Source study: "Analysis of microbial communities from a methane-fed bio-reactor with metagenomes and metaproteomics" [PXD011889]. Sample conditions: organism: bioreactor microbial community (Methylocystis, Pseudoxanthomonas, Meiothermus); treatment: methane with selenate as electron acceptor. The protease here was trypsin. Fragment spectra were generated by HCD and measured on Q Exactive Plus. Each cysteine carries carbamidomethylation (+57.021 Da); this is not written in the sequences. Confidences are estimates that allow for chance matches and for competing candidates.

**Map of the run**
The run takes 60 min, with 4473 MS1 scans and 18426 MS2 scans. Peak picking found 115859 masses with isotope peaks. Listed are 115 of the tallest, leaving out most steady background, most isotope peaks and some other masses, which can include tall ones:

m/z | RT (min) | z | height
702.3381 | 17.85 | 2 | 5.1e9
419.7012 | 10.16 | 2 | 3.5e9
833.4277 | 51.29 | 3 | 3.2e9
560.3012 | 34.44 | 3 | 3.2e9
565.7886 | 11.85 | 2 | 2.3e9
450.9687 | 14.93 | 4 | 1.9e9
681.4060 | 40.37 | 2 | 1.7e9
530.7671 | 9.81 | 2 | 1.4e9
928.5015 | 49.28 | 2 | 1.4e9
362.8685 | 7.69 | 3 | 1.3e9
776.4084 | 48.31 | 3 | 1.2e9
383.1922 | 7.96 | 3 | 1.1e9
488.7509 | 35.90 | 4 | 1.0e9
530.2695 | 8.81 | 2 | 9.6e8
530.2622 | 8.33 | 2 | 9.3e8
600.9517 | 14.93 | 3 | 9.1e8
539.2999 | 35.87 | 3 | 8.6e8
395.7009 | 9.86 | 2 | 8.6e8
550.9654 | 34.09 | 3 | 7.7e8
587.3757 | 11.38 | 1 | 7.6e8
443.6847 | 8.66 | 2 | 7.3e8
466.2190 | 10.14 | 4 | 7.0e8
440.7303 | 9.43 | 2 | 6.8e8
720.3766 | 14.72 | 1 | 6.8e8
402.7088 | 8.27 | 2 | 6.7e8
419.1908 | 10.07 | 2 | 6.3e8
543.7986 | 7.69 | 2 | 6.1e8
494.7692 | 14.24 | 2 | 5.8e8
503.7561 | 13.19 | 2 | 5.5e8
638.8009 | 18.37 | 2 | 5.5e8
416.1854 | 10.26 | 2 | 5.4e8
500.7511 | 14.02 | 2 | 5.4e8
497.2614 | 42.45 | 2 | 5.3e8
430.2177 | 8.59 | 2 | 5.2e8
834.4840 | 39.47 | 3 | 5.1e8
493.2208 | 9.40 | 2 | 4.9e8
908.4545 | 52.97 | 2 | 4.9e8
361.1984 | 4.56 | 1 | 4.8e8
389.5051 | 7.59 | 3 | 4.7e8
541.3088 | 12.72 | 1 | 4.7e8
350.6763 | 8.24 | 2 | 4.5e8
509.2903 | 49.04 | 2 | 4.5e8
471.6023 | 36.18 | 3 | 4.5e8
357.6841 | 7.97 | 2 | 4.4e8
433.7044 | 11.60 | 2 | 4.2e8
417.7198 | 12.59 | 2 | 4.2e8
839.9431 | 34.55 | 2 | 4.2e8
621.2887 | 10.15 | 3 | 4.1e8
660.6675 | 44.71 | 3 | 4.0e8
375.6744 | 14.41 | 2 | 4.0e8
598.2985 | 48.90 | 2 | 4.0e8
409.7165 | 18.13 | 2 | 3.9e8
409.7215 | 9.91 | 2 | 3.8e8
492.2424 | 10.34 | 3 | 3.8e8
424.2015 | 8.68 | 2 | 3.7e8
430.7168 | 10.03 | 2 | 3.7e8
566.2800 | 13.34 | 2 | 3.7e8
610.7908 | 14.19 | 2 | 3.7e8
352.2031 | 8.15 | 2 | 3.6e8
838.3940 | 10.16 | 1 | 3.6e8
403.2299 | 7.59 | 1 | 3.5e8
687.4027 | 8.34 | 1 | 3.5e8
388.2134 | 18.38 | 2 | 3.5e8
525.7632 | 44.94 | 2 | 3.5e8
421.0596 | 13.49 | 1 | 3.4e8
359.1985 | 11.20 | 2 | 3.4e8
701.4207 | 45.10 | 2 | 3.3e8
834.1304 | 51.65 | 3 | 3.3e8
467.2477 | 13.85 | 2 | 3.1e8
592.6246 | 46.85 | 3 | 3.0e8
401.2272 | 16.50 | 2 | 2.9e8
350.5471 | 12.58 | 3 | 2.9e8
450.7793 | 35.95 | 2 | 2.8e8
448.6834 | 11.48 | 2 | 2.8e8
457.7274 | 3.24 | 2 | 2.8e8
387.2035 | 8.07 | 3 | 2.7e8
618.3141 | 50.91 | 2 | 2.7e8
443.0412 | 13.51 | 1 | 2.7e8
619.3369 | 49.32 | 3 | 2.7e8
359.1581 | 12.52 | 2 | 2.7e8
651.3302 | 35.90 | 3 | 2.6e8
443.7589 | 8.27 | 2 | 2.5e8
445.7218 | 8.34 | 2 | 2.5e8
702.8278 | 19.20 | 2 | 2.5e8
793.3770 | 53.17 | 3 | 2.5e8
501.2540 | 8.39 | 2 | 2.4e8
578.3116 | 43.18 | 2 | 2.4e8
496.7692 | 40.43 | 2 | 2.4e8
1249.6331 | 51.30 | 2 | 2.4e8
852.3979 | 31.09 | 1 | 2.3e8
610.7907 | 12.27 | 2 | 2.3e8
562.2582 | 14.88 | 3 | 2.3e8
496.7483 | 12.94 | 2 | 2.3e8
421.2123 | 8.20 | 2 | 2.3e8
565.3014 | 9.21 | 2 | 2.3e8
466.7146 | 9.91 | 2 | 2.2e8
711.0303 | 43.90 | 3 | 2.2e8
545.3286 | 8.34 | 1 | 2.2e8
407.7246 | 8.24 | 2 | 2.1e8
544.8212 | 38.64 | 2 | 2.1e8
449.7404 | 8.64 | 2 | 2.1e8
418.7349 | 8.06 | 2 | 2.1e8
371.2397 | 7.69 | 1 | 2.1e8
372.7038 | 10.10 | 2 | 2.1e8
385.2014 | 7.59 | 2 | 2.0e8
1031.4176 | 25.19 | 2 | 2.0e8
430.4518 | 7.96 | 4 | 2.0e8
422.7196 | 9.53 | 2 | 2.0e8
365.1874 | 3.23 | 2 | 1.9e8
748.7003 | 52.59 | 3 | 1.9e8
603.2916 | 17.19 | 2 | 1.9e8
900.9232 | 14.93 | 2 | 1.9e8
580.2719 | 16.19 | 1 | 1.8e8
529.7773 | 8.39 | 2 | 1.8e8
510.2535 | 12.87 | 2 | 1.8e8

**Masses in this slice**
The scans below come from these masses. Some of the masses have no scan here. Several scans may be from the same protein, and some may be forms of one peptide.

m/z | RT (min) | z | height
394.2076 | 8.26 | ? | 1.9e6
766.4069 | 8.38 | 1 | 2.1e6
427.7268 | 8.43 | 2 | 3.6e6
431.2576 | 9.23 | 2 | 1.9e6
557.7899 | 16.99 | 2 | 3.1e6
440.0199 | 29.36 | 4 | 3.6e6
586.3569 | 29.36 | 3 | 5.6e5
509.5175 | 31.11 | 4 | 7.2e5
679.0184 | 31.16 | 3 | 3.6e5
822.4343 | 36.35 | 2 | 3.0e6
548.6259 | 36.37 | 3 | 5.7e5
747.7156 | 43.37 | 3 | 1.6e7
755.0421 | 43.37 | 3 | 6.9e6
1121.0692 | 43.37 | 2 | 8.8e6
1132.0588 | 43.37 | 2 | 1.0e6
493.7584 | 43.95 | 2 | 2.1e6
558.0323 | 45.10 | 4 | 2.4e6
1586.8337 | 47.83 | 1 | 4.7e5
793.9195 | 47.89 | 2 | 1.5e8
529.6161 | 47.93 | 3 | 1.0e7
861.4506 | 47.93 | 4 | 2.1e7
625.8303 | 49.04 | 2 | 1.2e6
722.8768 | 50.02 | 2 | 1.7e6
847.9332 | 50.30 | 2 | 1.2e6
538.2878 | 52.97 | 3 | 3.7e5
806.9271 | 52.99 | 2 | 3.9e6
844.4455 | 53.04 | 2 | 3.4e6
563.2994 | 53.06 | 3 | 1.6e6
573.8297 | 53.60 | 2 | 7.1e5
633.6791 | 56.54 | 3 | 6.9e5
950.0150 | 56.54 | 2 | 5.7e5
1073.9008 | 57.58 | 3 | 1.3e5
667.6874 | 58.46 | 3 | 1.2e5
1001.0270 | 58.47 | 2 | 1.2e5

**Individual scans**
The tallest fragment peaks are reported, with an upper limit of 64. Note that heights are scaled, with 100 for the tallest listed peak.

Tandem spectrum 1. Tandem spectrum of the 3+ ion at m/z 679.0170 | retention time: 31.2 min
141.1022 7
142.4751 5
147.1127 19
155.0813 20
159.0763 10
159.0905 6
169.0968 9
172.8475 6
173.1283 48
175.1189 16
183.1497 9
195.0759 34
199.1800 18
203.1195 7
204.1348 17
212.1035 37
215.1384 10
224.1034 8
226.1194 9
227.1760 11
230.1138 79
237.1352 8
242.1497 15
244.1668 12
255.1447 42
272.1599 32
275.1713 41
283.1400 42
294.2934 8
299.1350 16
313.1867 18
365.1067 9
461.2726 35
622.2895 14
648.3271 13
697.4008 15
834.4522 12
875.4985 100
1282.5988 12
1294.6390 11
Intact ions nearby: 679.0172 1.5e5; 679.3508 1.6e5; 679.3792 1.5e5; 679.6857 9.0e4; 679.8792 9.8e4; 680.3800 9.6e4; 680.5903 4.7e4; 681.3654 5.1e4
Peak identities:
147.1127 → y1 +K
204.1348 → y2 +G
275.1713 → y3 +A
461.2726 → y5 +SV
697.4008 → y7 +HV
834.4522 → y8 +H
230.1138 → b2 +TQ
272.1599 → y6-NH3^2+
212.1035 → b2-H2O
299.1350 → b3-H2O
313.1867 → int. LQA
Assignment: TQSALLQAMQEHHVSVAGK [high]
From: ATPase (LMG27198_22440, A0A9W6GUE3, Methylocystis echinoides)

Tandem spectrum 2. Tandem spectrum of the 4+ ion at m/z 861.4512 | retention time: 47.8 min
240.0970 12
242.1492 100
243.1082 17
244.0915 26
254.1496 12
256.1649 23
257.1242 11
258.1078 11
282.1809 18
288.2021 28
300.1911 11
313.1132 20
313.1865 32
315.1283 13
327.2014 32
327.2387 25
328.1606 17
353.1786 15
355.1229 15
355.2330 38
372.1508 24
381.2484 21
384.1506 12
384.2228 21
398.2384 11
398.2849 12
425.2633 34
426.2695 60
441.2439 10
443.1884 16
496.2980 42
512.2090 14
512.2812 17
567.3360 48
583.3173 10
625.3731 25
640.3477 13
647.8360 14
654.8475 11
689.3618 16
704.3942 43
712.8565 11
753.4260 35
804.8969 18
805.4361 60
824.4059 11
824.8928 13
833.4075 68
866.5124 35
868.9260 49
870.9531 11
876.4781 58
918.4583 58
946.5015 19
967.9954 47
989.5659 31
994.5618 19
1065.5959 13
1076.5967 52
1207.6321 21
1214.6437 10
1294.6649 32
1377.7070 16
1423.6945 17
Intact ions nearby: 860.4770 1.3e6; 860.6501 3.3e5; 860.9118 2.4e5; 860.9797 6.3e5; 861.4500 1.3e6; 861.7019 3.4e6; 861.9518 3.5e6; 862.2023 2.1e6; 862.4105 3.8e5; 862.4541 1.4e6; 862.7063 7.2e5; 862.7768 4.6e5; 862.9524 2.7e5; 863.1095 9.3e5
Peak identities:
288.2021 → y2 +LR
967.9954 → y19^2+
242.1492 → b3 +AVA
355.2330 → b4 +L
426.2695 → b5 +A
625.3731 → b7 +AQ
753.4260 → b8 +Q
866.5124 → b9 +I
994.5618 → b10 +Q
1065.5959 → b11 +A
1377.7070 → b15-H2O
327.2387 → a4
244.0915 → int. AGD
256.1649 → int. ALA
257.1242 → int. QAG
282.1809 → int. LAP
313.1865 → int. IQA
315.1283 → int. AGDA
327.2014 → int. ALAA
328.1606 → int. AQQ
355.1229 → int. GGQ[-17.0265]E
372.1508 → int. QAGD
384.2228 → int. LAAQ
441.2439 → int. AQQI
Assignment: AVALAAQQIQAGDASIIVAGGQ[-17.0265]ESMSLAPHASQLR [very low]; AVALAAQQIQAGDASIIVAGGQESMSLAPHASQ[-17.0265]LR [very low]
From: Acetyl-CoA C-acetyltransferase (F7D13_03975, A0ABX6EH20, Methylocystis rosea), if the peptide is right

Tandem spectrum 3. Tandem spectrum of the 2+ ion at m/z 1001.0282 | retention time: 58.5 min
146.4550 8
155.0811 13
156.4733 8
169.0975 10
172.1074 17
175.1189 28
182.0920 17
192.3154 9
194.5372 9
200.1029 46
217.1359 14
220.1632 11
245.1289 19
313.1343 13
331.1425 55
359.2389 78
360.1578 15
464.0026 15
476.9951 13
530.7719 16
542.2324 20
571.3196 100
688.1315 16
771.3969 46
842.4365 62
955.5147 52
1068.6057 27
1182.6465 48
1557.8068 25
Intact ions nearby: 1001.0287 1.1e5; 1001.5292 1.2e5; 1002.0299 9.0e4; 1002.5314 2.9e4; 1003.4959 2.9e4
Peak identities:
175.1189 → y1 +R
359.2389 → y3 +IA
571.3196 → y5 +PD
771.3969 → y7 +AE
842.4365 → y8 +A
955.5147 → y9 +L
1068.6057 → y10 +L
1182.6465 → y11 +N
1557.8068 → y14 +DFL
200.1029 → b2 +QA
331.1425 → b3 +M
182.0920 → b2-H2O
313.1343 → b3-H2O
542.2324 → b5-NH3
172.1074 → a2
360.1578 → int. MID
Assignment: QAMIDFLNLLAAEPDIAR [very high]
From: Methionine synthase (metH, A0A9W6GR65, Methylocystis echinoides)

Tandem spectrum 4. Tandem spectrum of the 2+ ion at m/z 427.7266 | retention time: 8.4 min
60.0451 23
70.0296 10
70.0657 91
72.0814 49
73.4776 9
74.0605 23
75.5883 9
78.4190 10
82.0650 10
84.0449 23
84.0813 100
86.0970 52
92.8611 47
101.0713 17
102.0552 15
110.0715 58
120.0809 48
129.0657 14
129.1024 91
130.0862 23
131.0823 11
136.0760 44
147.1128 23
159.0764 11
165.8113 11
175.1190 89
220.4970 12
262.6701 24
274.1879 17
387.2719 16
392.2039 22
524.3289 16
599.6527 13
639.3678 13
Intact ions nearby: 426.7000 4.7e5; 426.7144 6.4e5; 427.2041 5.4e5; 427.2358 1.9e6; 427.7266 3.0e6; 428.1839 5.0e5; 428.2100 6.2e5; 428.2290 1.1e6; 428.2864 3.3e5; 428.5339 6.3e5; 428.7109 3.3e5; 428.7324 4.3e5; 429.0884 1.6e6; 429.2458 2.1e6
Peak identities:
175.1190 → y1 +R
274.1879 → y2 +V
387.2719 → y3 +L
524.3289 → y4 +H
262.6701 → y4^2+
639.3678 → y5 +D
392.2039 → y7^2+ +GS
129.0657 → b2 +AG
101.0713 → a2
60.0451 → S immonium
72.0814 → V immonium
86.0970 → L/I immonium
110.0715 → H immonium
Assignment: AGSDHLVR [very high]
From: dTDP-glucose 4,6-dehydratase (LMG27198_35110, A0A9W6GX75, Methylocystis echinoides)

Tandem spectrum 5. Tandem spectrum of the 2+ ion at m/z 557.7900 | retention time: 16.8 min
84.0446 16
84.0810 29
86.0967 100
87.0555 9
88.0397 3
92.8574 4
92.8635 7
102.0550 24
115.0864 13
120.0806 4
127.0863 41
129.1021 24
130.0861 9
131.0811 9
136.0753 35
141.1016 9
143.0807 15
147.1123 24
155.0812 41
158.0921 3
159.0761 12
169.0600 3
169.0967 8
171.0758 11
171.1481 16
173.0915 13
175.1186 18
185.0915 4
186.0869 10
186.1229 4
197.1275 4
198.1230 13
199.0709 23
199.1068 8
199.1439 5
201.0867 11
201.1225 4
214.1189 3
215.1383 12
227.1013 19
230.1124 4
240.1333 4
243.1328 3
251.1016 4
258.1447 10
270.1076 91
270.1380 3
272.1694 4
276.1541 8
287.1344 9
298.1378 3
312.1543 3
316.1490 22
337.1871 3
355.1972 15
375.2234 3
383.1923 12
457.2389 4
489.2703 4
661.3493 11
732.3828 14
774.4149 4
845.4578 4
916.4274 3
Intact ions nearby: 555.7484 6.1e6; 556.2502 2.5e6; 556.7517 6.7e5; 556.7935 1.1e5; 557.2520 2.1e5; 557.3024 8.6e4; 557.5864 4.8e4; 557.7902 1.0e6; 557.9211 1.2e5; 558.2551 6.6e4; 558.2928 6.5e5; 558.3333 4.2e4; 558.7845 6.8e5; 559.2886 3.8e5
Peak identities:
147.1123 → y1 +K
276.1541 → y2 +E
375.2234 → y3 +V
489.2703 → y4 +N
661.3493 → y6 +TA
732.3828 → y7 +A
155.0812 → b2 +[+26.0157]-AG
270.1076 → b3 +D
383.1923 → b4 +L
129.1021 → y1-H2O
130.0861 → y1-NH3
258.1447 → y2-H2O
127.0863 → a2
355.1972 → a4
158.0921 → int. AN-CO
173.0915 → int. AT
186.0869 → int. AN
186.1229 → int. NV-CO
214.1189 → int. NV
287.1344 → int. TAN
84.0446 → E-H2O immonium
84.0810 → K-NH3 immonium
86.0967 → L/I immonium
87.0555 → N immonium
88.0397 → D immonium
102.0550 → E immonium
Assignment: [+26.0157]-AGDLATANVEK [high]
From: Uptake hydrogenase large subunit (EHO51_17480, A0A3G8MAN2, Methylocystis rosea)

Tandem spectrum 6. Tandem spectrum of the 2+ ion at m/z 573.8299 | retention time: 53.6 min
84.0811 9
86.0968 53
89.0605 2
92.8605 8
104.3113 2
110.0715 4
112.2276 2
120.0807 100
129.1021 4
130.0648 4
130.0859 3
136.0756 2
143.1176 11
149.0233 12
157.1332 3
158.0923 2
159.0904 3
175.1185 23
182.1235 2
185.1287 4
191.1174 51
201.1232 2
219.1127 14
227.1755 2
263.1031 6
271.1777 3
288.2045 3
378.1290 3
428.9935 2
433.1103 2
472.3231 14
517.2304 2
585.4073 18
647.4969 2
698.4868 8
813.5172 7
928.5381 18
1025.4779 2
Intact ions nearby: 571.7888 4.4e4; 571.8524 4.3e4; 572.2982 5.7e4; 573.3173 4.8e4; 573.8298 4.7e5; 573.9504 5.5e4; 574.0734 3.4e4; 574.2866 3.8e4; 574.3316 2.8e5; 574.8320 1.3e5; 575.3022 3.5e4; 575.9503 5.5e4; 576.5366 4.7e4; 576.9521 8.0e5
Peak identities:
175.1185 → y1 +R
288.2045 → y2 +L
472.3231 → y4 +AI
585.4073 → y5 +I
698.4868 → y6 +L
813.5172 → y7 +D
928.5381 → y8 +D
219.1127 → b2 +AF
158.0923 → y1-NH3
271.1777 → y2-NH3
191.1174 → a2
157.1332 → int. IA-CO
185.1287 → int. IA
227.1755 → int. LI
263.1031 → int. FD
378.1290 → int. FDD
86.0968 → L/I immonium
120.0807 → F immonium
Assignment: AFDDLIAILR [very high]
From: Guanylate kinase (gmk, A0ABX6EJW6, Methylocystis rosea)

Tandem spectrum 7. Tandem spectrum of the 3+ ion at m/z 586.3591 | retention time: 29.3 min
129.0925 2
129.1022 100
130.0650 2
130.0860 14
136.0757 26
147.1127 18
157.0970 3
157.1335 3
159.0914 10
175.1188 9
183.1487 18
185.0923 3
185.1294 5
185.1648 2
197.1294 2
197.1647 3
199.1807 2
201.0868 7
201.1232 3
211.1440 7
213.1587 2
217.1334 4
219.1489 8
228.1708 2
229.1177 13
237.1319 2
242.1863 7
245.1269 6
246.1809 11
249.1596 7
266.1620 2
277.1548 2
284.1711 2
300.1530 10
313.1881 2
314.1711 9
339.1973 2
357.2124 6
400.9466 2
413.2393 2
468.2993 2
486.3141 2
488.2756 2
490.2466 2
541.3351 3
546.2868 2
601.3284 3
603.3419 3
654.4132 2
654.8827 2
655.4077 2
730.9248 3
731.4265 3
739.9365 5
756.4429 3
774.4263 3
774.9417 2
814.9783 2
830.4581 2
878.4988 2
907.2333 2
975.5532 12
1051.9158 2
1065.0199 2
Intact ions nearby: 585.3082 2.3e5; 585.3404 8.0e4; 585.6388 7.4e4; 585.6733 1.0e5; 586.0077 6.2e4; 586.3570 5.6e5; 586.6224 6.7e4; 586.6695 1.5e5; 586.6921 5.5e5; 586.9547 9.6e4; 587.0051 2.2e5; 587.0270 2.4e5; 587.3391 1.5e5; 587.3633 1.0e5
Peak identities:
147.1127 → y1 +K
246.1809 → y2 +V
490.2466 → y4 +DE
603.3419 → y5 +L
731.4265 → y6 +K
878.4988 → y7 +F
975.5532 → y8 +P
488.2756 → y8^2+
814.9783 → y14^2+
228.1708 → b2 +KV
357.2124 → b3 +E
541.3351 → b5 +AI
654.4132 → b6 +I
756.4429 → b13^2+
129.1022 → y1-H2O
130.0860 → y1-NH3
211.1440 → b2-NH3
339.1973 → b3-H2O
300.1530 → int. VEA
314.1711 → int. EAI
413.2393 → int. VEAI
Assignment: KVEAIIKPFKLDEVK [very high]
From: Nitrogen regulatory protein P-II (LMG27198_15260, A0A9W6GT39, Methylocystis echinoides)

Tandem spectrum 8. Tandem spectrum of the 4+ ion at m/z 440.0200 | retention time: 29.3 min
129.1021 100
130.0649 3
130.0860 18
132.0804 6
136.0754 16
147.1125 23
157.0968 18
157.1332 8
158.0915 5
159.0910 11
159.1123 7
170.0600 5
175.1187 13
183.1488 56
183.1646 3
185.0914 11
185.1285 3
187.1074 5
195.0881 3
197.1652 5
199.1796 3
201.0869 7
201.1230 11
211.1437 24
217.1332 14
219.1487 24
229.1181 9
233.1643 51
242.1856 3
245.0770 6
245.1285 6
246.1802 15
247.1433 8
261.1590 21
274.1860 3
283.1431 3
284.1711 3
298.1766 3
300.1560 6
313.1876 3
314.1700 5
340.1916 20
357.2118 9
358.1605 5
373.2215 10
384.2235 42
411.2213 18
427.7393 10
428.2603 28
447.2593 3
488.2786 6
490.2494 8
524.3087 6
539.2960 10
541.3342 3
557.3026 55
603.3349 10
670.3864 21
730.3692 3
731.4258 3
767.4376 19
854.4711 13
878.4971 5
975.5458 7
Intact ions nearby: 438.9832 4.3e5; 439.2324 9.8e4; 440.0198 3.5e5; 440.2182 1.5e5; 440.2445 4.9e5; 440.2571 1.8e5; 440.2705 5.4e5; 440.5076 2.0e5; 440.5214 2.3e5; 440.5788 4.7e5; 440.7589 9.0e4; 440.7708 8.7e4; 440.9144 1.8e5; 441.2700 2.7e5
The same neutral mass as scan 7, at another charge and at about the same time. Recurring here: scan 7's y1, y2, y4, y5, y6, y7, y8 and y8^2+.
Peak identities:
147.1125 → y1 +K
246.1802 → y2 +V
490.2494 → y4 +DE
603.3349 → y5 +L
731.4258 → y6 +K
878.4971 → y7 +F
975.5458 → y8 +P
488.2786 → y8^2+
357.2118 → b3 +KVE
541.3342 → b5 +AI
129.1021 → y1-H2O
130.0860 → y1-NH3
211.1437 → b2-NH3
411.2213 → b4-NH3
524.3087 → b5-NH3
300.1560 → int. VEA
314.1700 → int. EAI
358.1605 → int. LDE
373.2215 → int. KPF
Assignment: KVEAIIKPFKLDEVK [very high]
From: Nitrogen regulatory protein P-II (LMG27198_15260, A0A9W6GT39, Methylocystis echinoides)

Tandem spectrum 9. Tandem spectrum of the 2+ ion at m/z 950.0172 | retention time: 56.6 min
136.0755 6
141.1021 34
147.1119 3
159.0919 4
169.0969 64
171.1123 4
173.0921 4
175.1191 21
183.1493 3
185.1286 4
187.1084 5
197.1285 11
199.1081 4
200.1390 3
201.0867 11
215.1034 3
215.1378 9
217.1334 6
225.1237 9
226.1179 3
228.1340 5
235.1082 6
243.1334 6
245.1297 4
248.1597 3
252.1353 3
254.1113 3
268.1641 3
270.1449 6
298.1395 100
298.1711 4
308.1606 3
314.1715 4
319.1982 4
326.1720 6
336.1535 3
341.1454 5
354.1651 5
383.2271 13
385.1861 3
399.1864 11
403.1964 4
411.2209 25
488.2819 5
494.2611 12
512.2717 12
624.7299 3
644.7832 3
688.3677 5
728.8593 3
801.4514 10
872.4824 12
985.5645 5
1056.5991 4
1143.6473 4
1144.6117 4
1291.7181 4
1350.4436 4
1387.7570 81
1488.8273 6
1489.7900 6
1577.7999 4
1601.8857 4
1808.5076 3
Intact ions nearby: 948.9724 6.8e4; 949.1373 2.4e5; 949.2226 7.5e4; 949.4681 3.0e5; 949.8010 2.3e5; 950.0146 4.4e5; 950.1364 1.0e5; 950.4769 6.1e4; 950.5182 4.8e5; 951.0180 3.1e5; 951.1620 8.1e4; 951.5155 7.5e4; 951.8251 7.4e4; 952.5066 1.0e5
Peak identities:
175.1191 → y1 +R
488.2819 → y4 +LAE
688.3677 → y6 +AE
801.4514 → y7 +L
872.4824 → y8 +A
985.5645 → y9 +L
1056.5991 → y10 +A
1143.6473 → y11 +S
1387.7570 → y13 +PF
1601.8857 → y15 +LT
169.0969 → b2 +PA
298.1395 → b3 +E
411.2209 → b4 +L
512.2717 → b5 +T
494.2611 → b5-H2O
141.1021 → a2
270.1449 → a3
383.2271 → a4
171.1123 → int. TP-CO
173.0921 → int. AE-CO
185.1286 → int. AL
197.1285 → int. LT-H2O
199.1081 → int. TP
201.0867 → int. AE
215.1378 → int. LT
217.1334 → int. PF-CO
225.1237 → int. EL-H2O
235.1082 → int. FS
243.1334 → int. EL
245.1297 → int. PF
314.1715 → int. AEL
403.1964 → int. PFSA
Assignment: PAELTPFSALALAELAER [very high]
From: NAD-dependent succinate-semialdehyde dehydrogenase (F7D13_02640, A0ABX6EDT6, Methylocystis rosea)

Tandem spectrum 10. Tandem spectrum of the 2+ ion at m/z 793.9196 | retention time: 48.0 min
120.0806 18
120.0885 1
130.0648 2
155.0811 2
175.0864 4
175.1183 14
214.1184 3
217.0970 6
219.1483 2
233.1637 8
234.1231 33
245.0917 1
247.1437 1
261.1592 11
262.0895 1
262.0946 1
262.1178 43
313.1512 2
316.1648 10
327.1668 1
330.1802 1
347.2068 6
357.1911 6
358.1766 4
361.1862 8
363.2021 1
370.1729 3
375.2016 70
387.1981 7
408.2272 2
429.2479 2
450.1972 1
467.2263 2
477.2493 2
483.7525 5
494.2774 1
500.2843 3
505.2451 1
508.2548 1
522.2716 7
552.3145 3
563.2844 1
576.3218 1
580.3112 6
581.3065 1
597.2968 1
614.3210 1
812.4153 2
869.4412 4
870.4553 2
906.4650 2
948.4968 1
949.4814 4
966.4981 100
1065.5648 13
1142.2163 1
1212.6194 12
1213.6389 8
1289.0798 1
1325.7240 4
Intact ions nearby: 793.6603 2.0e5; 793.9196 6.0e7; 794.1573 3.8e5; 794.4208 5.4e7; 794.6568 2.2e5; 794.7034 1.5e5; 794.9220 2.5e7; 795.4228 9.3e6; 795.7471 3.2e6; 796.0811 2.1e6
Peak identities:
175.1183 → y1 +R
387.1981 → y3 +PD
500.2843 → y4 +L
614.3210 → y5 +N
812.4153 → y7 +PT
869.4412 → y8 +G
966.4981 → y9 +P
483.7525 → y9^2+
1065.5648 → y10 +V
1212.6194 → y11 +F
1325.7240 → y12 +L
262.1178 → b2 +NF
375.2016 → b3 +L
522.2716 → b4 +F
370.1729 → y3-NH3
597.2968 → y5-NH3
948.4968 → y9-H2O
949.4814 → y9-NH3
245.0917 → b2-NH3
357.1911 → b3-H2O
358.1766 → b3-NH3
505.2451 → b4-NH3
234.1231 → a2
347.2068 → a3
494.2774 → a4
155.0811 → int. PG
219.1483 → int. FV-CO
233.1637 → int. FL-CO
247.1437 → int. FV
261.1592 → int. FL
313.1512 → int. PTN
408.2272 → int. FLF
467.2263 → int. PGPTN
580.3112 → int. PGPTNL
120.0806 → F immonium
Assignment: NFLFVPGPTNLPDR [very high]
From: Serine--glyoxylate aminotransferase (EHO51_12220, A0A3G8M626, Methylocystis rosea)

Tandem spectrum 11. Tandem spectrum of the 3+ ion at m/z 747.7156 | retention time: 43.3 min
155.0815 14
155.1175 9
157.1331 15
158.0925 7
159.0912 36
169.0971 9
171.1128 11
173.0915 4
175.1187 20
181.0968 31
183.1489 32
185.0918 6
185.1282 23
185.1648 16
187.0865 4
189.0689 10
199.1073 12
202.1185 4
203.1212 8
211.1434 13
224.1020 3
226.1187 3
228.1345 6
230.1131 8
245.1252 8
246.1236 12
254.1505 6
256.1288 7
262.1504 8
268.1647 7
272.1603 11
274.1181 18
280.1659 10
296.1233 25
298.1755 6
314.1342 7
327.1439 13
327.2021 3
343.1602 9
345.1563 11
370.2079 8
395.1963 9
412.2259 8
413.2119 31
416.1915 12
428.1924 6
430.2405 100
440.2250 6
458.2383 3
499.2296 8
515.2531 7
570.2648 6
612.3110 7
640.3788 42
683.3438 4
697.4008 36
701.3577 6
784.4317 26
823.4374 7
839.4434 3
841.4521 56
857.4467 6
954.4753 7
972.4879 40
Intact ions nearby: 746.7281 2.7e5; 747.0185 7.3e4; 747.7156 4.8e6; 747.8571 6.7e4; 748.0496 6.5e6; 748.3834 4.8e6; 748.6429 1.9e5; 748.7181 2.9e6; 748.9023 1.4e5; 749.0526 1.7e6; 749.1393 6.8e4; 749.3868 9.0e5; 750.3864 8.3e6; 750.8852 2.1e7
Peak identities:
175.1187 → y1 +R
262.1504 → y2 +S
430.2405 → y4 +PA
640.3788 → y6 +PI
697.4008 → y7 +G
784.4317 → y8 +S
841.4521 → y9 +G
185.1282 → b2 +IA
272.1603 → b3 +S
458.2383 → b4 +W
701.3577 → b7 +ATA
857.4467 → b9 +GV
972.4879 → b10 +D
158.0925 → y1-NH3
245.1252 → y2-NH3
412.2259 → y4-H2O
413.2119 → y4-NH3
823.4374 → y9-H2O
254.1505 → b3-H2O
440.2250 → b4-H2O
612.3110 → b6-H2O
683.3438 → b7-H2O
839.4434 → b9-H2O
954.4753 → b10-H2O
157.1331 → a2
155.0815 → int. GP
169.0971 → int. PA
173.0915 → int. AT
183.1489 → int. PI-CO
185.0918 → int. PS
189.0689 → int. MG
211.1434 → int. PI
228.1345 → int. AGV
230.1131 → int. TAG
246.1236 → int. SW-CO
256.1288 → int. PAS
268.1647 → int. GPI
274.1181 → int. SW
280.1659 → int. PSL-H2O
298.1755 → int. PSL
327.1439 → int. ASW-H2O
343.1602 → int. AGVD
345.1563 → int. ASW
416.1915 → int. ASWA
159.0912 → W immonium
Assignment: IASWATAGVDPSLMGSGPIPASR [very high]
From: Acetyl-CoA C-acetyltransferase (F7D13_03975, A0ABX6EH20, Methylocystis rosea)

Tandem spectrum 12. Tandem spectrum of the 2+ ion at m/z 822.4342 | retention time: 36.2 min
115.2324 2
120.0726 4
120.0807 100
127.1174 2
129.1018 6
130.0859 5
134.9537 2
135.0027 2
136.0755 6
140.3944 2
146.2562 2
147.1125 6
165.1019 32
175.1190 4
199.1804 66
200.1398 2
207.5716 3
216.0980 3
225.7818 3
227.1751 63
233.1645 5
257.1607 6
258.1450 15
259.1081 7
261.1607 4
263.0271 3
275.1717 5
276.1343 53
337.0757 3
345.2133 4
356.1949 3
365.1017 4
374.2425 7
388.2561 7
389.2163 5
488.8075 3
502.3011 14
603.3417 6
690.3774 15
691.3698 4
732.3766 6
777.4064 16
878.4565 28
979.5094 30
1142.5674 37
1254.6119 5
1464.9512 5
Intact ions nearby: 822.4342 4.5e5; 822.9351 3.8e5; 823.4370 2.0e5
Peak identities:
147.1125 → y1 +K
275.1717 → y2 +Q
388.2561 → y3 +L
603.3417 → y5 +TN
690.3774 → y6 +S
777.4064 → y7 +S
878.4565 → y8 +T
979.5094 → y9 +T
227.1751 → b2 +LL
374.2425 → b3 +F
502.3011 → b4 +Q
1142.5674 → b10
129.1018 → y1-H2O
130.0859 → y1-NH3
257.1607 → y2-H2O
258.1450 → y2-NH3
199.1804 → a2
216.0980 → int. TN
233.1645 → int. LF-CO
261.1607 → int. LF
276.1343 → int. FQ
356.1949 → int. NLQ
389.2163 → int. LFQ
120.0807 → F immonium
136.0755 → Y immonium
Assignment: LLFQYTTSSTNLQK [very high]
From: Ferredoxin--NADP reductase (EHO51_13580, A0A3G8M7E5, Methylocystis rosea)

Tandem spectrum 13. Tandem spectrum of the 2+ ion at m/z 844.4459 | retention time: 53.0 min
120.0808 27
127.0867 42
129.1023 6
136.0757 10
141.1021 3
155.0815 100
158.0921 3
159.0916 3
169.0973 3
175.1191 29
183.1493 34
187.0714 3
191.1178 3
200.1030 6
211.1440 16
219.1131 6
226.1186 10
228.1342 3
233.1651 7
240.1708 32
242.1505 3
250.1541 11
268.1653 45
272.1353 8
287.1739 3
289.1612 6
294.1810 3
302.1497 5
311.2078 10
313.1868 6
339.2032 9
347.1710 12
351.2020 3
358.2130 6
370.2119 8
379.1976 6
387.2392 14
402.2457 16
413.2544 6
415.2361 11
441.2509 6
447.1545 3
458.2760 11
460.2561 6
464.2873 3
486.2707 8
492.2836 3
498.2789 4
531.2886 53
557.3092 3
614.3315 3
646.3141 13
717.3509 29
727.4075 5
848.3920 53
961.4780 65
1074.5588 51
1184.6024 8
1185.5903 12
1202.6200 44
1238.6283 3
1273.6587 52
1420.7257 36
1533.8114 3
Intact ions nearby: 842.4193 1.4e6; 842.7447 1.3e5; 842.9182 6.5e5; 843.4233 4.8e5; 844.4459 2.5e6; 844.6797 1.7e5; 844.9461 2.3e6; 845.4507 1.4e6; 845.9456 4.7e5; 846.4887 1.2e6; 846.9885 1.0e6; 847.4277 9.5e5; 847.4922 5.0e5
Peak identities:
175.1191 → y1 +R
289.1612 → y2 +N
402.2457 → y3 +I
531.2886 → y4 +E
646.3141 → y5 +D
717.3509 → y6 +A
848.3920 → y7 +M
961.4780 → y8 +L
1074.5588 → y9 +L
1202.6200 → y10 +Q
1273.6587 → y11 +A
1420.7257 → y12 +F
1533.8114 → y13 +I
155.0815 → b2 +GP
268.1653 → b3 +I
415.2361 → b4 +F
486.2707 → b5 +A
614.3315 → b6 +Q
727.4075 → b7 +L
158.0921 → y1-NH3
272.1353 → y2-NH3
1184.6024 → y10-H2O
1185.5903 → y10-NH3
250.1541 → b3-H2O
127.0867 → a2
240.1708 → a3
387.2392 → a4
458.2760 → a5
183.1493 → int. PI-CO
187.0714 → int. AD
191.1178 → int. FA-CO
200.1030 → int. AQ
211.1440 → int. PI
219.1131 → int. FA
228.1342 → int. IN
242.1505 → int. QL
313.1868 → int. AQL
347.1710 → int. FAQ
358.2130 → int. PIF
447.1545 → int. MADE
460.2561 → int. IFAQ
557.3092 → int. PIFAQ
120.0808 → F immonium
Assignment: GPIFAQLLMADEINR [very high]
From: ATPase (LMG27198_22440, A0A9W6GUE3, Methylocystis echinoides)

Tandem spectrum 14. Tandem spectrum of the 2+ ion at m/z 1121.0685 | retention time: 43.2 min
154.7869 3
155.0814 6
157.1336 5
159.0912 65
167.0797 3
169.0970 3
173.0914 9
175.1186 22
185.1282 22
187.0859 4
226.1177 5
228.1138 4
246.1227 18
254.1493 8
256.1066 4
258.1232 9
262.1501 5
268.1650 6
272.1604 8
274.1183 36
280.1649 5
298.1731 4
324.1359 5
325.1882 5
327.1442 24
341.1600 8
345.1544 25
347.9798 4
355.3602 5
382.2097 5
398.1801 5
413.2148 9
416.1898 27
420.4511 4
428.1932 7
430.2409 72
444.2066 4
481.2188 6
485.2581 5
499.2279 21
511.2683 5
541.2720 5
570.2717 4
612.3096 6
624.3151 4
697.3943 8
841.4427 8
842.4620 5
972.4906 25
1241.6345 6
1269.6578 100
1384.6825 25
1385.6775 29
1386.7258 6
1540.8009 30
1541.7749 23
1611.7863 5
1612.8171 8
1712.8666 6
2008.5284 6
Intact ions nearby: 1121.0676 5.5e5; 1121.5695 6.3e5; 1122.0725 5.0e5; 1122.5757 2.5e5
Same neutral mass as scan 11, in a different charge state and at about the same time. Recurring here: scan 11's b2, b3, b10, y1, y2, y4, y7 and y9.
Peak identities:
175.1186 → y1 +R
262.1501 → y2 +S
430.2409 → y4 +PA
697.3943 → y7 +GPI
841.4427 → y9 +GS
1384.6825 → y14
1540.8009 → y16 +GV
1611.7863 → y17 +A
1712.8666 → y18 +T
185.1282 → b2 +IA
272.1604 → b3 +S
972.4906 → b10
1269.6578 → b13 +PSL
413.2148 → y4-NH3
254.1493 → b3-H2O
511.2683 → b5-H2O
612.3096 → b6-H2O
157.1336 → a2
155.0814 → int. GP
169.0970 → int. PA
173.0914 → int. AT
246.1227 → int. SW-CO
256.1066 → int. SW-H2O
258.1232 → int. WA
268.1650 → int. GPI
274.1183 → int. SW
280.1649 → int. PSL-H2O
298.1731 → int. PSL
327.1442 → int. ASW-H2O
345.1544 → int. ASW
416.1898 → int. ASWA
159.0912 → W immonium
1385.6775 → y14 M+1
Assignment: IASWATAGVDPSLMGSGPIPASR [very high]
From: Acetyl-CoA C-acetyltransferase (F7D13_03975, A0ABX6EH20, Methylocystis rosea)

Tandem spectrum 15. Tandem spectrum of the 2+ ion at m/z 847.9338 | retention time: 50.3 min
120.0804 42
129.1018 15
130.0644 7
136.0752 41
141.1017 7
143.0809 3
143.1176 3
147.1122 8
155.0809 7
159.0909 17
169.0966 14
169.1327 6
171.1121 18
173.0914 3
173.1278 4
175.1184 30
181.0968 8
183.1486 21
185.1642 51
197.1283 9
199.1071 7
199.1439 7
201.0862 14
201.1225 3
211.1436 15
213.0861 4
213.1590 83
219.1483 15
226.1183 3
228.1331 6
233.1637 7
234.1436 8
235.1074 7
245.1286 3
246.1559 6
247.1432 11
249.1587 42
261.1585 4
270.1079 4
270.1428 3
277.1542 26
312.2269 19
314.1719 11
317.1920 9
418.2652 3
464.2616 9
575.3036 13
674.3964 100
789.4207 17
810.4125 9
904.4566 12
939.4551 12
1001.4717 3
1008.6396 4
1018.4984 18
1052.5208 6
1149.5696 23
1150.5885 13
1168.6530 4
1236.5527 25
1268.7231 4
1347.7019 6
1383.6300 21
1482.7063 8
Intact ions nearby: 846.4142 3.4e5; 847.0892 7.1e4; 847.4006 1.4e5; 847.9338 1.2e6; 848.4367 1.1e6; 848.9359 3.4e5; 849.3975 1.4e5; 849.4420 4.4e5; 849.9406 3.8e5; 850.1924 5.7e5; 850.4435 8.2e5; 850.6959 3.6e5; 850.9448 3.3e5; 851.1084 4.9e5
Peak identities:
175.1184 → y1 +R
246.1559 → y2 +A
317.1920 → y3 +A
464.2616 → y4 +F
674.3964 → y6 +PI
789.4207 → y7 +D
904.4566 → y8 +D
1018.4984 → y9 +N
1236.5527 → y11 +SM
1383.6300 → y12 +F
1482.7063 → y13 +V
213.1590 → b2 +IV
312.2269 → b3 +V
1001.4717 → y9-NH3
185.1642 → a2
143.0809 → int. AA
183.1486 → int. PI-CO
199.1439 → int. VV
211.1436 → int. PI
213.0861 → int. DP
219.1483 → int. VF-CO
233.1637 → int. IF-CO
235.1074 → int. FS
247.1432 → int. VF
261.1585 → int. IF
120.0804 → F immonium
Assignment: IVVFSMNDDPIFAAR [very high]
From: DNA-binding response regulator (LMG27198_20270, A0A9W6LRW2, Methylocystis echinoides)

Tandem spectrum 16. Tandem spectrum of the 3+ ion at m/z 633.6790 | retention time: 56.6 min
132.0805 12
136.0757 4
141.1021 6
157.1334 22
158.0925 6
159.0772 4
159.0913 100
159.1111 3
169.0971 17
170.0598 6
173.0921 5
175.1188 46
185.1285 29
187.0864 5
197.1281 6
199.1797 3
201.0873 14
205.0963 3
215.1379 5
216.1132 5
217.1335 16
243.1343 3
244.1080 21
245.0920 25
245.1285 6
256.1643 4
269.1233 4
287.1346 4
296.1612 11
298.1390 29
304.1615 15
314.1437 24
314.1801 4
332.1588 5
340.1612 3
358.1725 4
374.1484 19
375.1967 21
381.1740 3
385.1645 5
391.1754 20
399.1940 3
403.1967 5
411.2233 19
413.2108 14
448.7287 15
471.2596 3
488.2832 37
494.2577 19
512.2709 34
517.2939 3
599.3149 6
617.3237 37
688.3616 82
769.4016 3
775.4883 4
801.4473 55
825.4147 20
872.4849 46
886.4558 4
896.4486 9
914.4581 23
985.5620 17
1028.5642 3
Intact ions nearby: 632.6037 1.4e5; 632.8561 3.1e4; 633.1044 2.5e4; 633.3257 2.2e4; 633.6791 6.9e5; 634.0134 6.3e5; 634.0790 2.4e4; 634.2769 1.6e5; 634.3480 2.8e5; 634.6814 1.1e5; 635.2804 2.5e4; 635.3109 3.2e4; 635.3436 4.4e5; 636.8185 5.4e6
The same neutral mass as scan 9, in a different charge state and at about the same time. Shared peaks include that scan's b4, b5, y1, y4, y6, y7, y8 and y9.
Peak identities:
175.1188 → y1 +R
304.1615 → y2 +E
375.1967 → y3 +A
488.2832 → y4 +L
617.3237 → y5 +E
688.3616 → y6 +A
801.4473 → y7 +L
872.4849 → y8 +A
985.5620 → y9 +L
169.0971 → b2 +PA
298.1390 → b3 +E
411.2233 → b4 +L
512.2709 → b5 +T
914.4581 → b9
158.0925 → y1-NH3
287.1346 → y2-NH3
358.1725 → y3-NH3
471.2596 → y4-NH3
599.3149 → y5-H2O
494.2577 → b5-H2O
825.4147 → b8-H2O
896.4486 → b9-H2O
141.1021 → a2
157.1334 → int. AL-CO
159.0772 → int. SA
173.0921 → int. AE-CO
185.1285 → int. AL
197.1281 → int. LT-H2O
201.0873 → int. AE
215.1379 → int. LT
217.1335 → int. PF-CO
243.1343 → int. EL
245.1285 → int. PF
256.1643 → int. ALA
332.1588 → int. PFS
403.1967 → int. PFSA
Assignment: PAELTPFSALALAELAER [very high]
From: NAD-dependent succinate-semialdehyde dehydrogenase (F7D13_02640, A0ABX6EDT6, Methylocystis rosea)

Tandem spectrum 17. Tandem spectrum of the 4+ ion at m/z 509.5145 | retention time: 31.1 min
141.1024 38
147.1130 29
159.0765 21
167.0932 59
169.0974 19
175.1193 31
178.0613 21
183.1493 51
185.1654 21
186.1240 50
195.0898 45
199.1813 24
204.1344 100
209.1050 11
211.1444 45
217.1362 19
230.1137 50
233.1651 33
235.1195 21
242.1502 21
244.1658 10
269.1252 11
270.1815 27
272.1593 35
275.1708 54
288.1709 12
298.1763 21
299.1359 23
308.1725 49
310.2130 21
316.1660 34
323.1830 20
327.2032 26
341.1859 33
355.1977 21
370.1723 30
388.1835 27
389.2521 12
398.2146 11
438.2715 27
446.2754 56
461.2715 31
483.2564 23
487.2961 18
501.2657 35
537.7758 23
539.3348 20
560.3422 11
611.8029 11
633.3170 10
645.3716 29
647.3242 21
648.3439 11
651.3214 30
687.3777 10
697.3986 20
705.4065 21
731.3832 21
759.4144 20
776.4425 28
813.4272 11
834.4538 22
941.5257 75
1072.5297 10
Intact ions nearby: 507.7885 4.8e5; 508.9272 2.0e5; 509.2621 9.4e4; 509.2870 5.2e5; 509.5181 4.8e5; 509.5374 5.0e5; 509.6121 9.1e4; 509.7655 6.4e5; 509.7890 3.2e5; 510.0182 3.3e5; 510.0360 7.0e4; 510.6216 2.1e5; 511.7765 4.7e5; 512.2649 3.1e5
The same neutral mass as scan 1, in a different charge state and at about the same time. The peaks in common include that scan's b2, y1, y2, y3, y5, y7 and y8.
Peak identities:
147.1130 → y1 +K
204.1344 → y2 +G
275.1708 → y3 +A
461.2715 → y5 +SV
560.3422 → y6 +V
697.3986 → y7 +H
834.4538 → y8 +H
611.8029 → y11^2+ +MQE
647.3242 → y12^2+ +A
230.1137 → b2 +TQ
388.1835 → b4 +SA
501.2657 → b5 +L
186.1240 → y2-H2O
272.1593 → y6-NH3^2+
537.7758 → y10-NH3^2+
299.1359 → b3-H2O
370.1723 → b4-H2O
483.2564 → b5-H2O
Assignment: TQSALLQAMQEHHVSVAGK [very high]
From: ATPase (LMG27198_22440, A0A9W6GUE3, Methylocystis echinoides)

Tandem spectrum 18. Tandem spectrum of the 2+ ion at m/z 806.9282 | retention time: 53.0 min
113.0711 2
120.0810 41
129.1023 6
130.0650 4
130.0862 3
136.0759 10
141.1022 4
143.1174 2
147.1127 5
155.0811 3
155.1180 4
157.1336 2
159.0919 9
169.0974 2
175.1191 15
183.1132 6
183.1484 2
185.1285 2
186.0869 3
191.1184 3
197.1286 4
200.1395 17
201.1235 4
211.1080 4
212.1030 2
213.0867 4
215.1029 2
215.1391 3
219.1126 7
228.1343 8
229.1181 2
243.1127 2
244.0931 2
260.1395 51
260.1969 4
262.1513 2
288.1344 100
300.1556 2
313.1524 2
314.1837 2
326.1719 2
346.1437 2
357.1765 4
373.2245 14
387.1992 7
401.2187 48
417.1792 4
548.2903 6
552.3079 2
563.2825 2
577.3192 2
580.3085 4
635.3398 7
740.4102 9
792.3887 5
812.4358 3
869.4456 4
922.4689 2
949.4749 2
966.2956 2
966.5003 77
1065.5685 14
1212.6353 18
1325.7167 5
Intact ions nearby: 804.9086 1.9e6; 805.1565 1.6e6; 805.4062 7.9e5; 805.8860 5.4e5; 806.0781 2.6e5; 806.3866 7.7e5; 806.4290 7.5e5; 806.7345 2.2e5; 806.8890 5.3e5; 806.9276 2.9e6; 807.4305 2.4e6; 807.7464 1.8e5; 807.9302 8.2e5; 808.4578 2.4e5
Against scan 10, this peptide measures about 26.02 Da heavier. Recurring here: that scan's y1, y3, y8, y9, y10, y11 and y12. Moved by the same mass: that scan's b2 to 288.1344, b3 to 401.2187, b4 to 548.2903.
Peak identities:
175.1191 → y1 +R
387.1992 → y3 +PD
869.4456 → y8
966.5003 → y9 +P
1065.5685 → y10 +V
1212.6353 → y11 +F
1325.7167 → y12 +L
288.1344 → b2 +[+26.0157]-NF
401.2187 → b3 +L
548.2903 → b4 +F
949.4749 → y9-NH3
113.0711 → a1
260.1395 → a2
373.2245 → a3
155.0811 → int. PG
197.1286 → int. VP
200.1395 → int. NL-CO
213.0867 → int. PD
228.1343 → int. NL
313.1524 → int. PTN
326.1719 → int. LPD
580.3085 → int. PGPTNL
120.0810 → F immonium
Assignment: [+26.0157]-NFLFVPGPTNLPDR [high]
From: Serine--glyoxylate aminotransferase (EHO51_12220, A0A3G8M626, Methylocystis rosea)

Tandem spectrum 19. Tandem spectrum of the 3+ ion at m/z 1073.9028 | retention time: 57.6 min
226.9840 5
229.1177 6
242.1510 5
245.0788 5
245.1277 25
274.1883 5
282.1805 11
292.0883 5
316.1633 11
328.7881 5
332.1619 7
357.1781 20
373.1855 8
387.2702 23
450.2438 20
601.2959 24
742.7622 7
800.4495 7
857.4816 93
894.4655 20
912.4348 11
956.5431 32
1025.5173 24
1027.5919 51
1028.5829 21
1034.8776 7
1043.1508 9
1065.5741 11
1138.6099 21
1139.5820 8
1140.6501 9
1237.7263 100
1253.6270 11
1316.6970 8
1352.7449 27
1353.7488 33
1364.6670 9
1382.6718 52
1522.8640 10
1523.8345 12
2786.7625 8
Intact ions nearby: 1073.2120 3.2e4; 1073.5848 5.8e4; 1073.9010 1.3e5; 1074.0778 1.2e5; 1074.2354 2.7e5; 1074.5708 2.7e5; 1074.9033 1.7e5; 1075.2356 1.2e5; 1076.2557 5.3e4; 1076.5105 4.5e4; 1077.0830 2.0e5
Peak identities:
274.1883 → y2 +VR
387.2702 → y3 +L
800.4495 → y7
857.4816 → y8 +G
956.5431 → y9 +V
1027.5919 → y10 +A
1237.7263 → y12 +PI
1352.7449 → y13 +D
1522.8640 → y15 +GI
450.2438 → b5
912.4348 → b9
1025.5173 → b10 +L
1138.6099 → b11 +L
1253.6270 → b12 +D
1382.6718 → b13 +E
1364.6670 → b13-H2O
229.1177 → int. LD
242.1510 → int. IQ
245.1277 → int. PF
282.1805 → int. PIA
316.1633 → int. PFA
332.1619 → int. PSF
357.1781 → int. IQD
373.1855 → int. PFAG
601.2959 → int. PFAGID
1353.7488 → y13 M+1
Assignment: ALAGHPSFMLLDEPFAGIDPIAVGGIQDLVR [very high]
From: Lipopolysaccharide export system ATP-binding protein LptB (lptB, A0A3G8M760, Methylocystis rosea)

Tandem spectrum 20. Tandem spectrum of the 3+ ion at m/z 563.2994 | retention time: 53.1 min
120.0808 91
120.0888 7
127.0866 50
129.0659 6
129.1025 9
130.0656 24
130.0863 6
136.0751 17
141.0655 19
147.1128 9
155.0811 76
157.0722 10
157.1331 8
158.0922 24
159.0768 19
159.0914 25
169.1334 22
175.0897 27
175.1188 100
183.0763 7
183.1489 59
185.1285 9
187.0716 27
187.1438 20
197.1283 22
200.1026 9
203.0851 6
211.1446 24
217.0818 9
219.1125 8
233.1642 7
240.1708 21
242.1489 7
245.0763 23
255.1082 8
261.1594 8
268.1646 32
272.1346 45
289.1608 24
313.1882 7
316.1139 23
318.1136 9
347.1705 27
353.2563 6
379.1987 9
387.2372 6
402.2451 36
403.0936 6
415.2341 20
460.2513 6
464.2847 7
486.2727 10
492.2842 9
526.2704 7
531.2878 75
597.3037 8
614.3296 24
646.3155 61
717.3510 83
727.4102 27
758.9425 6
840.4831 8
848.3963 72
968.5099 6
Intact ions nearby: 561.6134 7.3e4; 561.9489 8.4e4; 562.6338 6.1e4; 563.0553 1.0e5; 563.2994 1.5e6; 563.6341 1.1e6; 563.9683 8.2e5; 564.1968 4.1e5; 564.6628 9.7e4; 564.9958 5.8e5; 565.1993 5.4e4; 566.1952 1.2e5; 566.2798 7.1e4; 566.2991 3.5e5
Same neutral mass as scan 13, at another charge and at about the same time. Recurring here: that scan's b7, y1, y2, y3, y4, y5, y6 and y7.
Peak identities:
175.1188 → y1 +R
289.1608 → y2 +N
402.2451 → y3 +I
531.2878 → y4 +E
646.3155 → y5 +D
717.3510 → y6 +A
848.3963 → y7 +M
155.0811 → b2 +GP
268.1646 → b3 +I
415.2341 → b4 +F
486.2727 → b5 +A
614.3296 → b6 +Q
727.4102 → b7 +L
158.0922 → y1-NH3
272.1346 → y2-NH3
597.3037 → b6-NH3
127.0866 → a2
240.1708 → a3
387.2372 → a4
159.0768 → int. AD-CO
175.0897 → int. MA-CO
183.1489 → int. PI-CO
187.0716 → int. AD
200.1026 → int. AQ
203.0851 → int. MA
211.1446 → int. PI
217.0818 → int. DE-CO
219.1125 → int. FA
233.1642 → int. IF-CO
242.1489 → int. QL
245.0763 → int. DE
261.1594 → int. IF
313.1882 → int. AQL
316.1139 → int. ADE
318.1136 → int. MAD
347.1705 → int. FAQ
460.2513 → int. IFAQ
120.0808 → F immonium
Assignment: GPIFAQLLMADEINR [very high]
From: ATPase (LMG27198_22440, A0A9W6GUE3, Methylocystis echinoides)

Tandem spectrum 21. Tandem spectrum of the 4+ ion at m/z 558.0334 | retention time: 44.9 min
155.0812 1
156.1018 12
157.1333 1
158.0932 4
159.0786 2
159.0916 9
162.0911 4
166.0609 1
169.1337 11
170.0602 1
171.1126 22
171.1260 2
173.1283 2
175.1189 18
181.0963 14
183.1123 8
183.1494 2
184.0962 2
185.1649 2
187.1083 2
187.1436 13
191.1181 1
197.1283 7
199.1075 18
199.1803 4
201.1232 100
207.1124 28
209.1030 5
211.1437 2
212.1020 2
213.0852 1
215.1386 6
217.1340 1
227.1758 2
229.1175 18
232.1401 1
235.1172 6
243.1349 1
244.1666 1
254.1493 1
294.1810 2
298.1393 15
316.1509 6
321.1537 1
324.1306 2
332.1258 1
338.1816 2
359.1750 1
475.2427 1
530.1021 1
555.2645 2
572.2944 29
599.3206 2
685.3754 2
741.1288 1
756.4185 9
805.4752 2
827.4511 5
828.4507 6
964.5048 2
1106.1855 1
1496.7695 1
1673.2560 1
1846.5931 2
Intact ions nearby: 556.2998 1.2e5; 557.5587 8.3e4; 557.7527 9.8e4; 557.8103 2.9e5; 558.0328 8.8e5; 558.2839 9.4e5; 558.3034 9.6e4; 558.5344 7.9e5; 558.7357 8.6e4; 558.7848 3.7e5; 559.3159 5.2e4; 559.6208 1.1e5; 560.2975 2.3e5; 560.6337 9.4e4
Peak identities:
175.1189 → y1 +R
338.1816 → y2 +Y
475.2427 → y3 +H
572.2944 → y4 +P
685.3754 → y5 +I
756.4185 → y6 +A
827.4511 → y7 +A
964.5048 → y8 +H
229.1175 → b2 +DI
316.1509 → b3 +S
158.0932 → y1-NH3
321.1537 → y2-NH3
555.2645 → y4-NH3
298.1393 → b3-H2O
201.1232 → a2
171.1126 → int. PT-CO
181.0963 → int. PT-H2O
183.1494 → int. IP-CO
187.1436 → int. TI-CO
197.1283 → int. TI-H2O
199.1075 → int. PT
209.1030 → int. HA
211.1437 → int. IP
215.1386 → int. TI
235.1172 → int. PH
324.1306 → int. GEH
Assignment: DISFPTISAFGEHAAIPHYR [very high]
From: Aminopeptidase (LMG27198_09390, A0A9W6GRV4, Methylocystis echinoides)

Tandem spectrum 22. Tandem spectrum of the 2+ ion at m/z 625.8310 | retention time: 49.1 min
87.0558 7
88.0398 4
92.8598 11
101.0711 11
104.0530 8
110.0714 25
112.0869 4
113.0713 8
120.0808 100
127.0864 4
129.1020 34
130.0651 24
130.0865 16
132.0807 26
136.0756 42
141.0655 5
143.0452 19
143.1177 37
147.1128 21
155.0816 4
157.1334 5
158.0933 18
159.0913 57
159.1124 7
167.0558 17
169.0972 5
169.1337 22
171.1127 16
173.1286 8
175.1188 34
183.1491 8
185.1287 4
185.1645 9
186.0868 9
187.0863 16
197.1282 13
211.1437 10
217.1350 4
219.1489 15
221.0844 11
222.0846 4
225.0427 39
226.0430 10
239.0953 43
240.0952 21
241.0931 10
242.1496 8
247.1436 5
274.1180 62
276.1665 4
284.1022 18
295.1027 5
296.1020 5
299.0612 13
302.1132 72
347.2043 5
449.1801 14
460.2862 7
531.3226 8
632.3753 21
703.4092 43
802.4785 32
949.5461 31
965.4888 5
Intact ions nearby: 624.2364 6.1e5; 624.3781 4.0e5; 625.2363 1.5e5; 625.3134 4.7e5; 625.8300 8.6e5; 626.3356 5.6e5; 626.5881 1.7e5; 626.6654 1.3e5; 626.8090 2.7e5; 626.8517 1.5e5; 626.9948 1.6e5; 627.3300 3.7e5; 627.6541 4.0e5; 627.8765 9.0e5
Peak identities:
175.1188 → y1 +R
276.1665 → y2 +T
347.2043 → y3 +A
460.2862 → y4 +L
531.3226 → y5 +A
632.3753 → y6 +T
703.4092 → y7 +A
802.4785 → y8 +V
949.5461 → y9 +F
302.1132 → b2 +DW
449.1801 → b3 +F
158.0933 → y1-NH3
284.1022 → b2-H2O
88.0398 → a1
274.1180 → a2
143.1177 → int. VA-CO
157.1334 → int. AL-CO
171.1127 → int. VA
185.1287 → int. AL
219.1489 → int. FV-CO
247.1436 → int. FV
112.0869 → R-NH3 immonium
120.0808 → F immonium
159.0913 → W immonium
Assignment: DWFVATALATR [very high]
From: Alpha-1,4 glucan phosphorylase (F7D13_08605, A0ABX6EH41, Methylocystis rosea)

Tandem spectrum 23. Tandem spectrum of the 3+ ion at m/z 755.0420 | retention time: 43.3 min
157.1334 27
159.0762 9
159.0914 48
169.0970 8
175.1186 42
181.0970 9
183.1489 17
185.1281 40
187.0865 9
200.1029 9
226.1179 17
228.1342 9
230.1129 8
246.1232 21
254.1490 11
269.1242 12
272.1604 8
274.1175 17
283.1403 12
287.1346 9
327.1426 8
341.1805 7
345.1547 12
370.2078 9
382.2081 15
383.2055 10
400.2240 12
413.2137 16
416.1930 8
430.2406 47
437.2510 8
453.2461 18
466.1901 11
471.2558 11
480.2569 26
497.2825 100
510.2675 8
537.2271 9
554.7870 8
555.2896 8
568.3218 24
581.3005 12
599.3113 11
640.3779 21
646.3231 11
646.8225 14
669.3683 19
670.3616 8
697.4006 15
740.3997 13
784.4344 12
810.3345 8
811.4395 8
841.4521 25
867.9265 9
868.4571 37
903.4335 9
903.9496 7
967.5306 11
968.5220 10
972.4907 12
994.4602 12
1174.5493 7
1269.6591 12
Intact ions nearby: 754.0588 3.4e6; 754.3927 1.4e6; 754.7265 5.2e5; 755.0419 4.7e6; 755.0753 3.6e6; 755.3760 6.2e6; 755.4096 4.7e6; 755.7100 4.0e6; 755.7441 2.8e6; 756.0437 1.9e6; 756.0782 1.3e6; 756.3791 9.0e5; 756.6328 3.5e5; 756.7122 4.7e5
Against scan 11, the neutral mass is about 21.98 Da heavier. Shared peaks include that scan's b2, b3, y1, y4, y6, y7, y8 and y9. Shifted by that mass: that scan's b10 to 994.4602.
Peak identities:
175.1186 → y1 +R
430.2406 → y4 +PAS
640.3779 → y6 +PI
697.4006 → y7 +G
784.4344 → y8 +S
841.4521 → y9 +G
972.4907 → y10 +M
1269.6591 → y13 +PSL
867.9265 → y18^2+
185.1281 → b2 +IA
272.1604 → b3 +S
994.4602 → b10
413.2137 → y4-NH3
254.1490 → b3-H2O
157.1334 → a2
228.1342 → int. AGV
230.1129 → int. TAG
327.1426 → int. ASW-H2O
345.1547 → int. ASW
416.1930 → int. ASWA
159.0914 → W immonium
Assignment: IASWATAGVDPSLMGSGPIPASR plus a sodium ion in place of a proton (+21.982 Da), site not determined [high]
From: Acetyl-CoA C-acetyltransferase (F7D13_03975, A0ABX6EH20, Methylocystis rosea)

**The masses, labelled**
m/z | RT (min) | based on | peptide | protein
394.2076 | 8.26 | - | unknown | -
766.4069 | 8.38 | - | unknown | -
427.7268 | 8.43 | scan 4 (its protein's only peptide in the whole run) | AGSDHLVR | dTDP-glucose 4,6-dehydratase (A0A9W6GX75) (rests on one peptide)
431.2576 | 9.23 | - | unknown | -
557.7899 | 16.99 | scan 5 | [+26.0157]-AGDLATANVEK | Uptake hydrogenase large subunit (A0A3G8MAN2)
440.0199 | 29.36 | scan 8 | KVEAIIKPFKLDEVK | Nitrogen regulatory protein P-II (A0A9W6GT39)
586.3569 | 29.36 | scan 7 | KVEAIIKPFKLDEVK | Nitrogen regulatory protein P-II (A0A9W6GT39)
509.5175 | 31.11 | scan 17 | TQSALLQAMQEHHVSVAGK | ATPase (A0A9W6GUE3)
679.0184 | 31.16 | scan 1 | TQSALLQAMQEHHVSVAGK | ATPase (A0A9W6GUE3)
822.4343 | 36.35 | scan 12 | LLFQYTTSSTNLQK | Ferredoxin--NADP reductase (A0A3G8M7E5)
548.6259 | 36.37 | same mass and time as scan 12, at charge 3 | LLFQYTTSSTNLQK | Ferredoxin--NADP reductase (A0A3G8M7E5)
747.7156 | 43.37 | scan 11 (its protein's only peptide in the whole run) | IASWATAGVDPSLMGSGPIPASR | Acetyl-CoA C-acetyltransferase (A0ABX6EH20) (rests on one peptide)
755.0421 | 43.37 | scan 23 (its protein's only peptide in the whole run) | IASWATAGVDPSLMGSGPIPASR with a sodium ion in place of a proton (+21.982 Da); the site is not settled | Acetyl-CoA C-acetyltransferase (A0ABX6EH20) (rests on one peptide)
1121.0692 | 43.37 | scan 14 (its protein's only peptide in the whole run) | IASWATAGVDPSLMGSGPIPASR | Acetyl-CoA C-acetyltransferase (A0ABX6EH20) (rests on one peptide)
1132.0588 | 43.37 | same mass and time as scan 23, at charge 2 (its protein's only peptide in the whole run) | IASWATAGVDPSLMGSGPIPASR plus a sodium ion in place of a proton (+21.982 Da), site not determined | Acetyl-CoA C-acetyltransferase (A0ABX6EH20) (rests on one peptide)
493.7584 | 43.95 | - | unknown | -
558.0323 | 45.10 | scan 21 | DISFPTISAFGEHAAIPHYR | Aminopeptidase (A0A9W6GRV4)
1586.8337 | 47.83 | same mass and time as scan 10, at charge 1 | NFLFVPGPTNLPDR | Serine--glyoxylate aminotransferase (A0A3G8M626)
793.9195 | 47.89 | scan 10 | NFLFVPGPTNLPDR | Serine--glyoxylate aminotransferase (A0A3G8M626)
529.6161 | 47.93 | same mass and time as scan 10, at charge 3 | NFLFVPGPTNLPDR | Serine--glyoxylate aminotransferase (A0A3G8M626)
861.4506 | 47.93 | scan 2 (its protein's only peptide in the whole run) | AVALAAQQIQAGDASIIVAGGQ[-17.0265]ESMSLAPHASQLR (only a guess) | Acetyl-CoA C-acetyltransferase (A0ABX6EH20), if the peptide is right (rests on one peptide)
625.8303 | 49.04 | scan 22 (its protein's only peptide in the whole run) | DWFVATALATR | Alpha-1,4 glucan phosphorylase (A0ABX6EH41) (rests on one peptide)
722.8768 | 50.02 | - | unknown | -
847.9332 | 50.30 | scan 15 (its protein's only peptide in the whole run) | IVVFSMNDDPIFAAR | DNA-binding response regulator (A0A9W6LRW2) (rests on one peptide)
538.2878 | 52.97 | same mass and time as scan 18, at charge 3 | [+26.0157]-NFLFVPGPTNLPDR | Serine--glyoxylate aminotransferase (A0A3G8M626)
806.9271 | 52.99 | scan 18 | [+26.0157]-NFLFVPGPTNLPDR | Serine--glyoxylate aminotransferase (A0A3G8M626)
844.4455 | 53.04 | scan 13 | GPIFAQLLMADEINR | ATPase (A0A9W6GUE3)
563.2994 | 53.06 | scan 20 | GPIFAQLLMADEINR | ATPase (A0A9W6GUE3)
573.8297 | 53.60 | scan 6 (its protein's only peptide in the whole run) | AFDDLIAILR | gmk (rests on one peptide)
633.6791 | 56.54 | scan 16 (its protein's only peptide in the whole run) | PAELTPFSALALAELAER | NAD-dependent succinate-semialdehyde dehydrogenase (A0ABX6EDT6) (rests on one peptide)
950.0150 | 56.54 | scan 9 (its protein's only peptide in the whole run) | PAELTPFSALALAELAER | NAD-dependent succinate-semialdehyde dehydrogenase (A0ABX6EDT6) (rests on one peptide)
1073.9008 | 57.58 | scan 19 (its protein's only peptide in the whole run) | ALAGHPSFMLLDEPFAGIDPIAVGGIQDLVR | lptB (rests on one peptide)
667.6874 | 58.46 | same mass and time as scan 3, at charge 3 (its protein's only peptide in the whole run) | QAMIDFLNLLAAEPDIAR | metH (rests on one peptide)
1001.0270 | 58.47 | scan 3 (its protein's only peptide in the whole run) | QAMIDFLNLLAAEPDIAR | metH (rests on one peptide)

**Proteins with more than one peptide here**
- Scans 1, 13, 17 and 20: 2 peptides of ATPase (LMG27198_22440, A0A9W6GUE3, Methylocystis echinoides). These scans cover residues 116-130 and 135-153 of its 333 residues.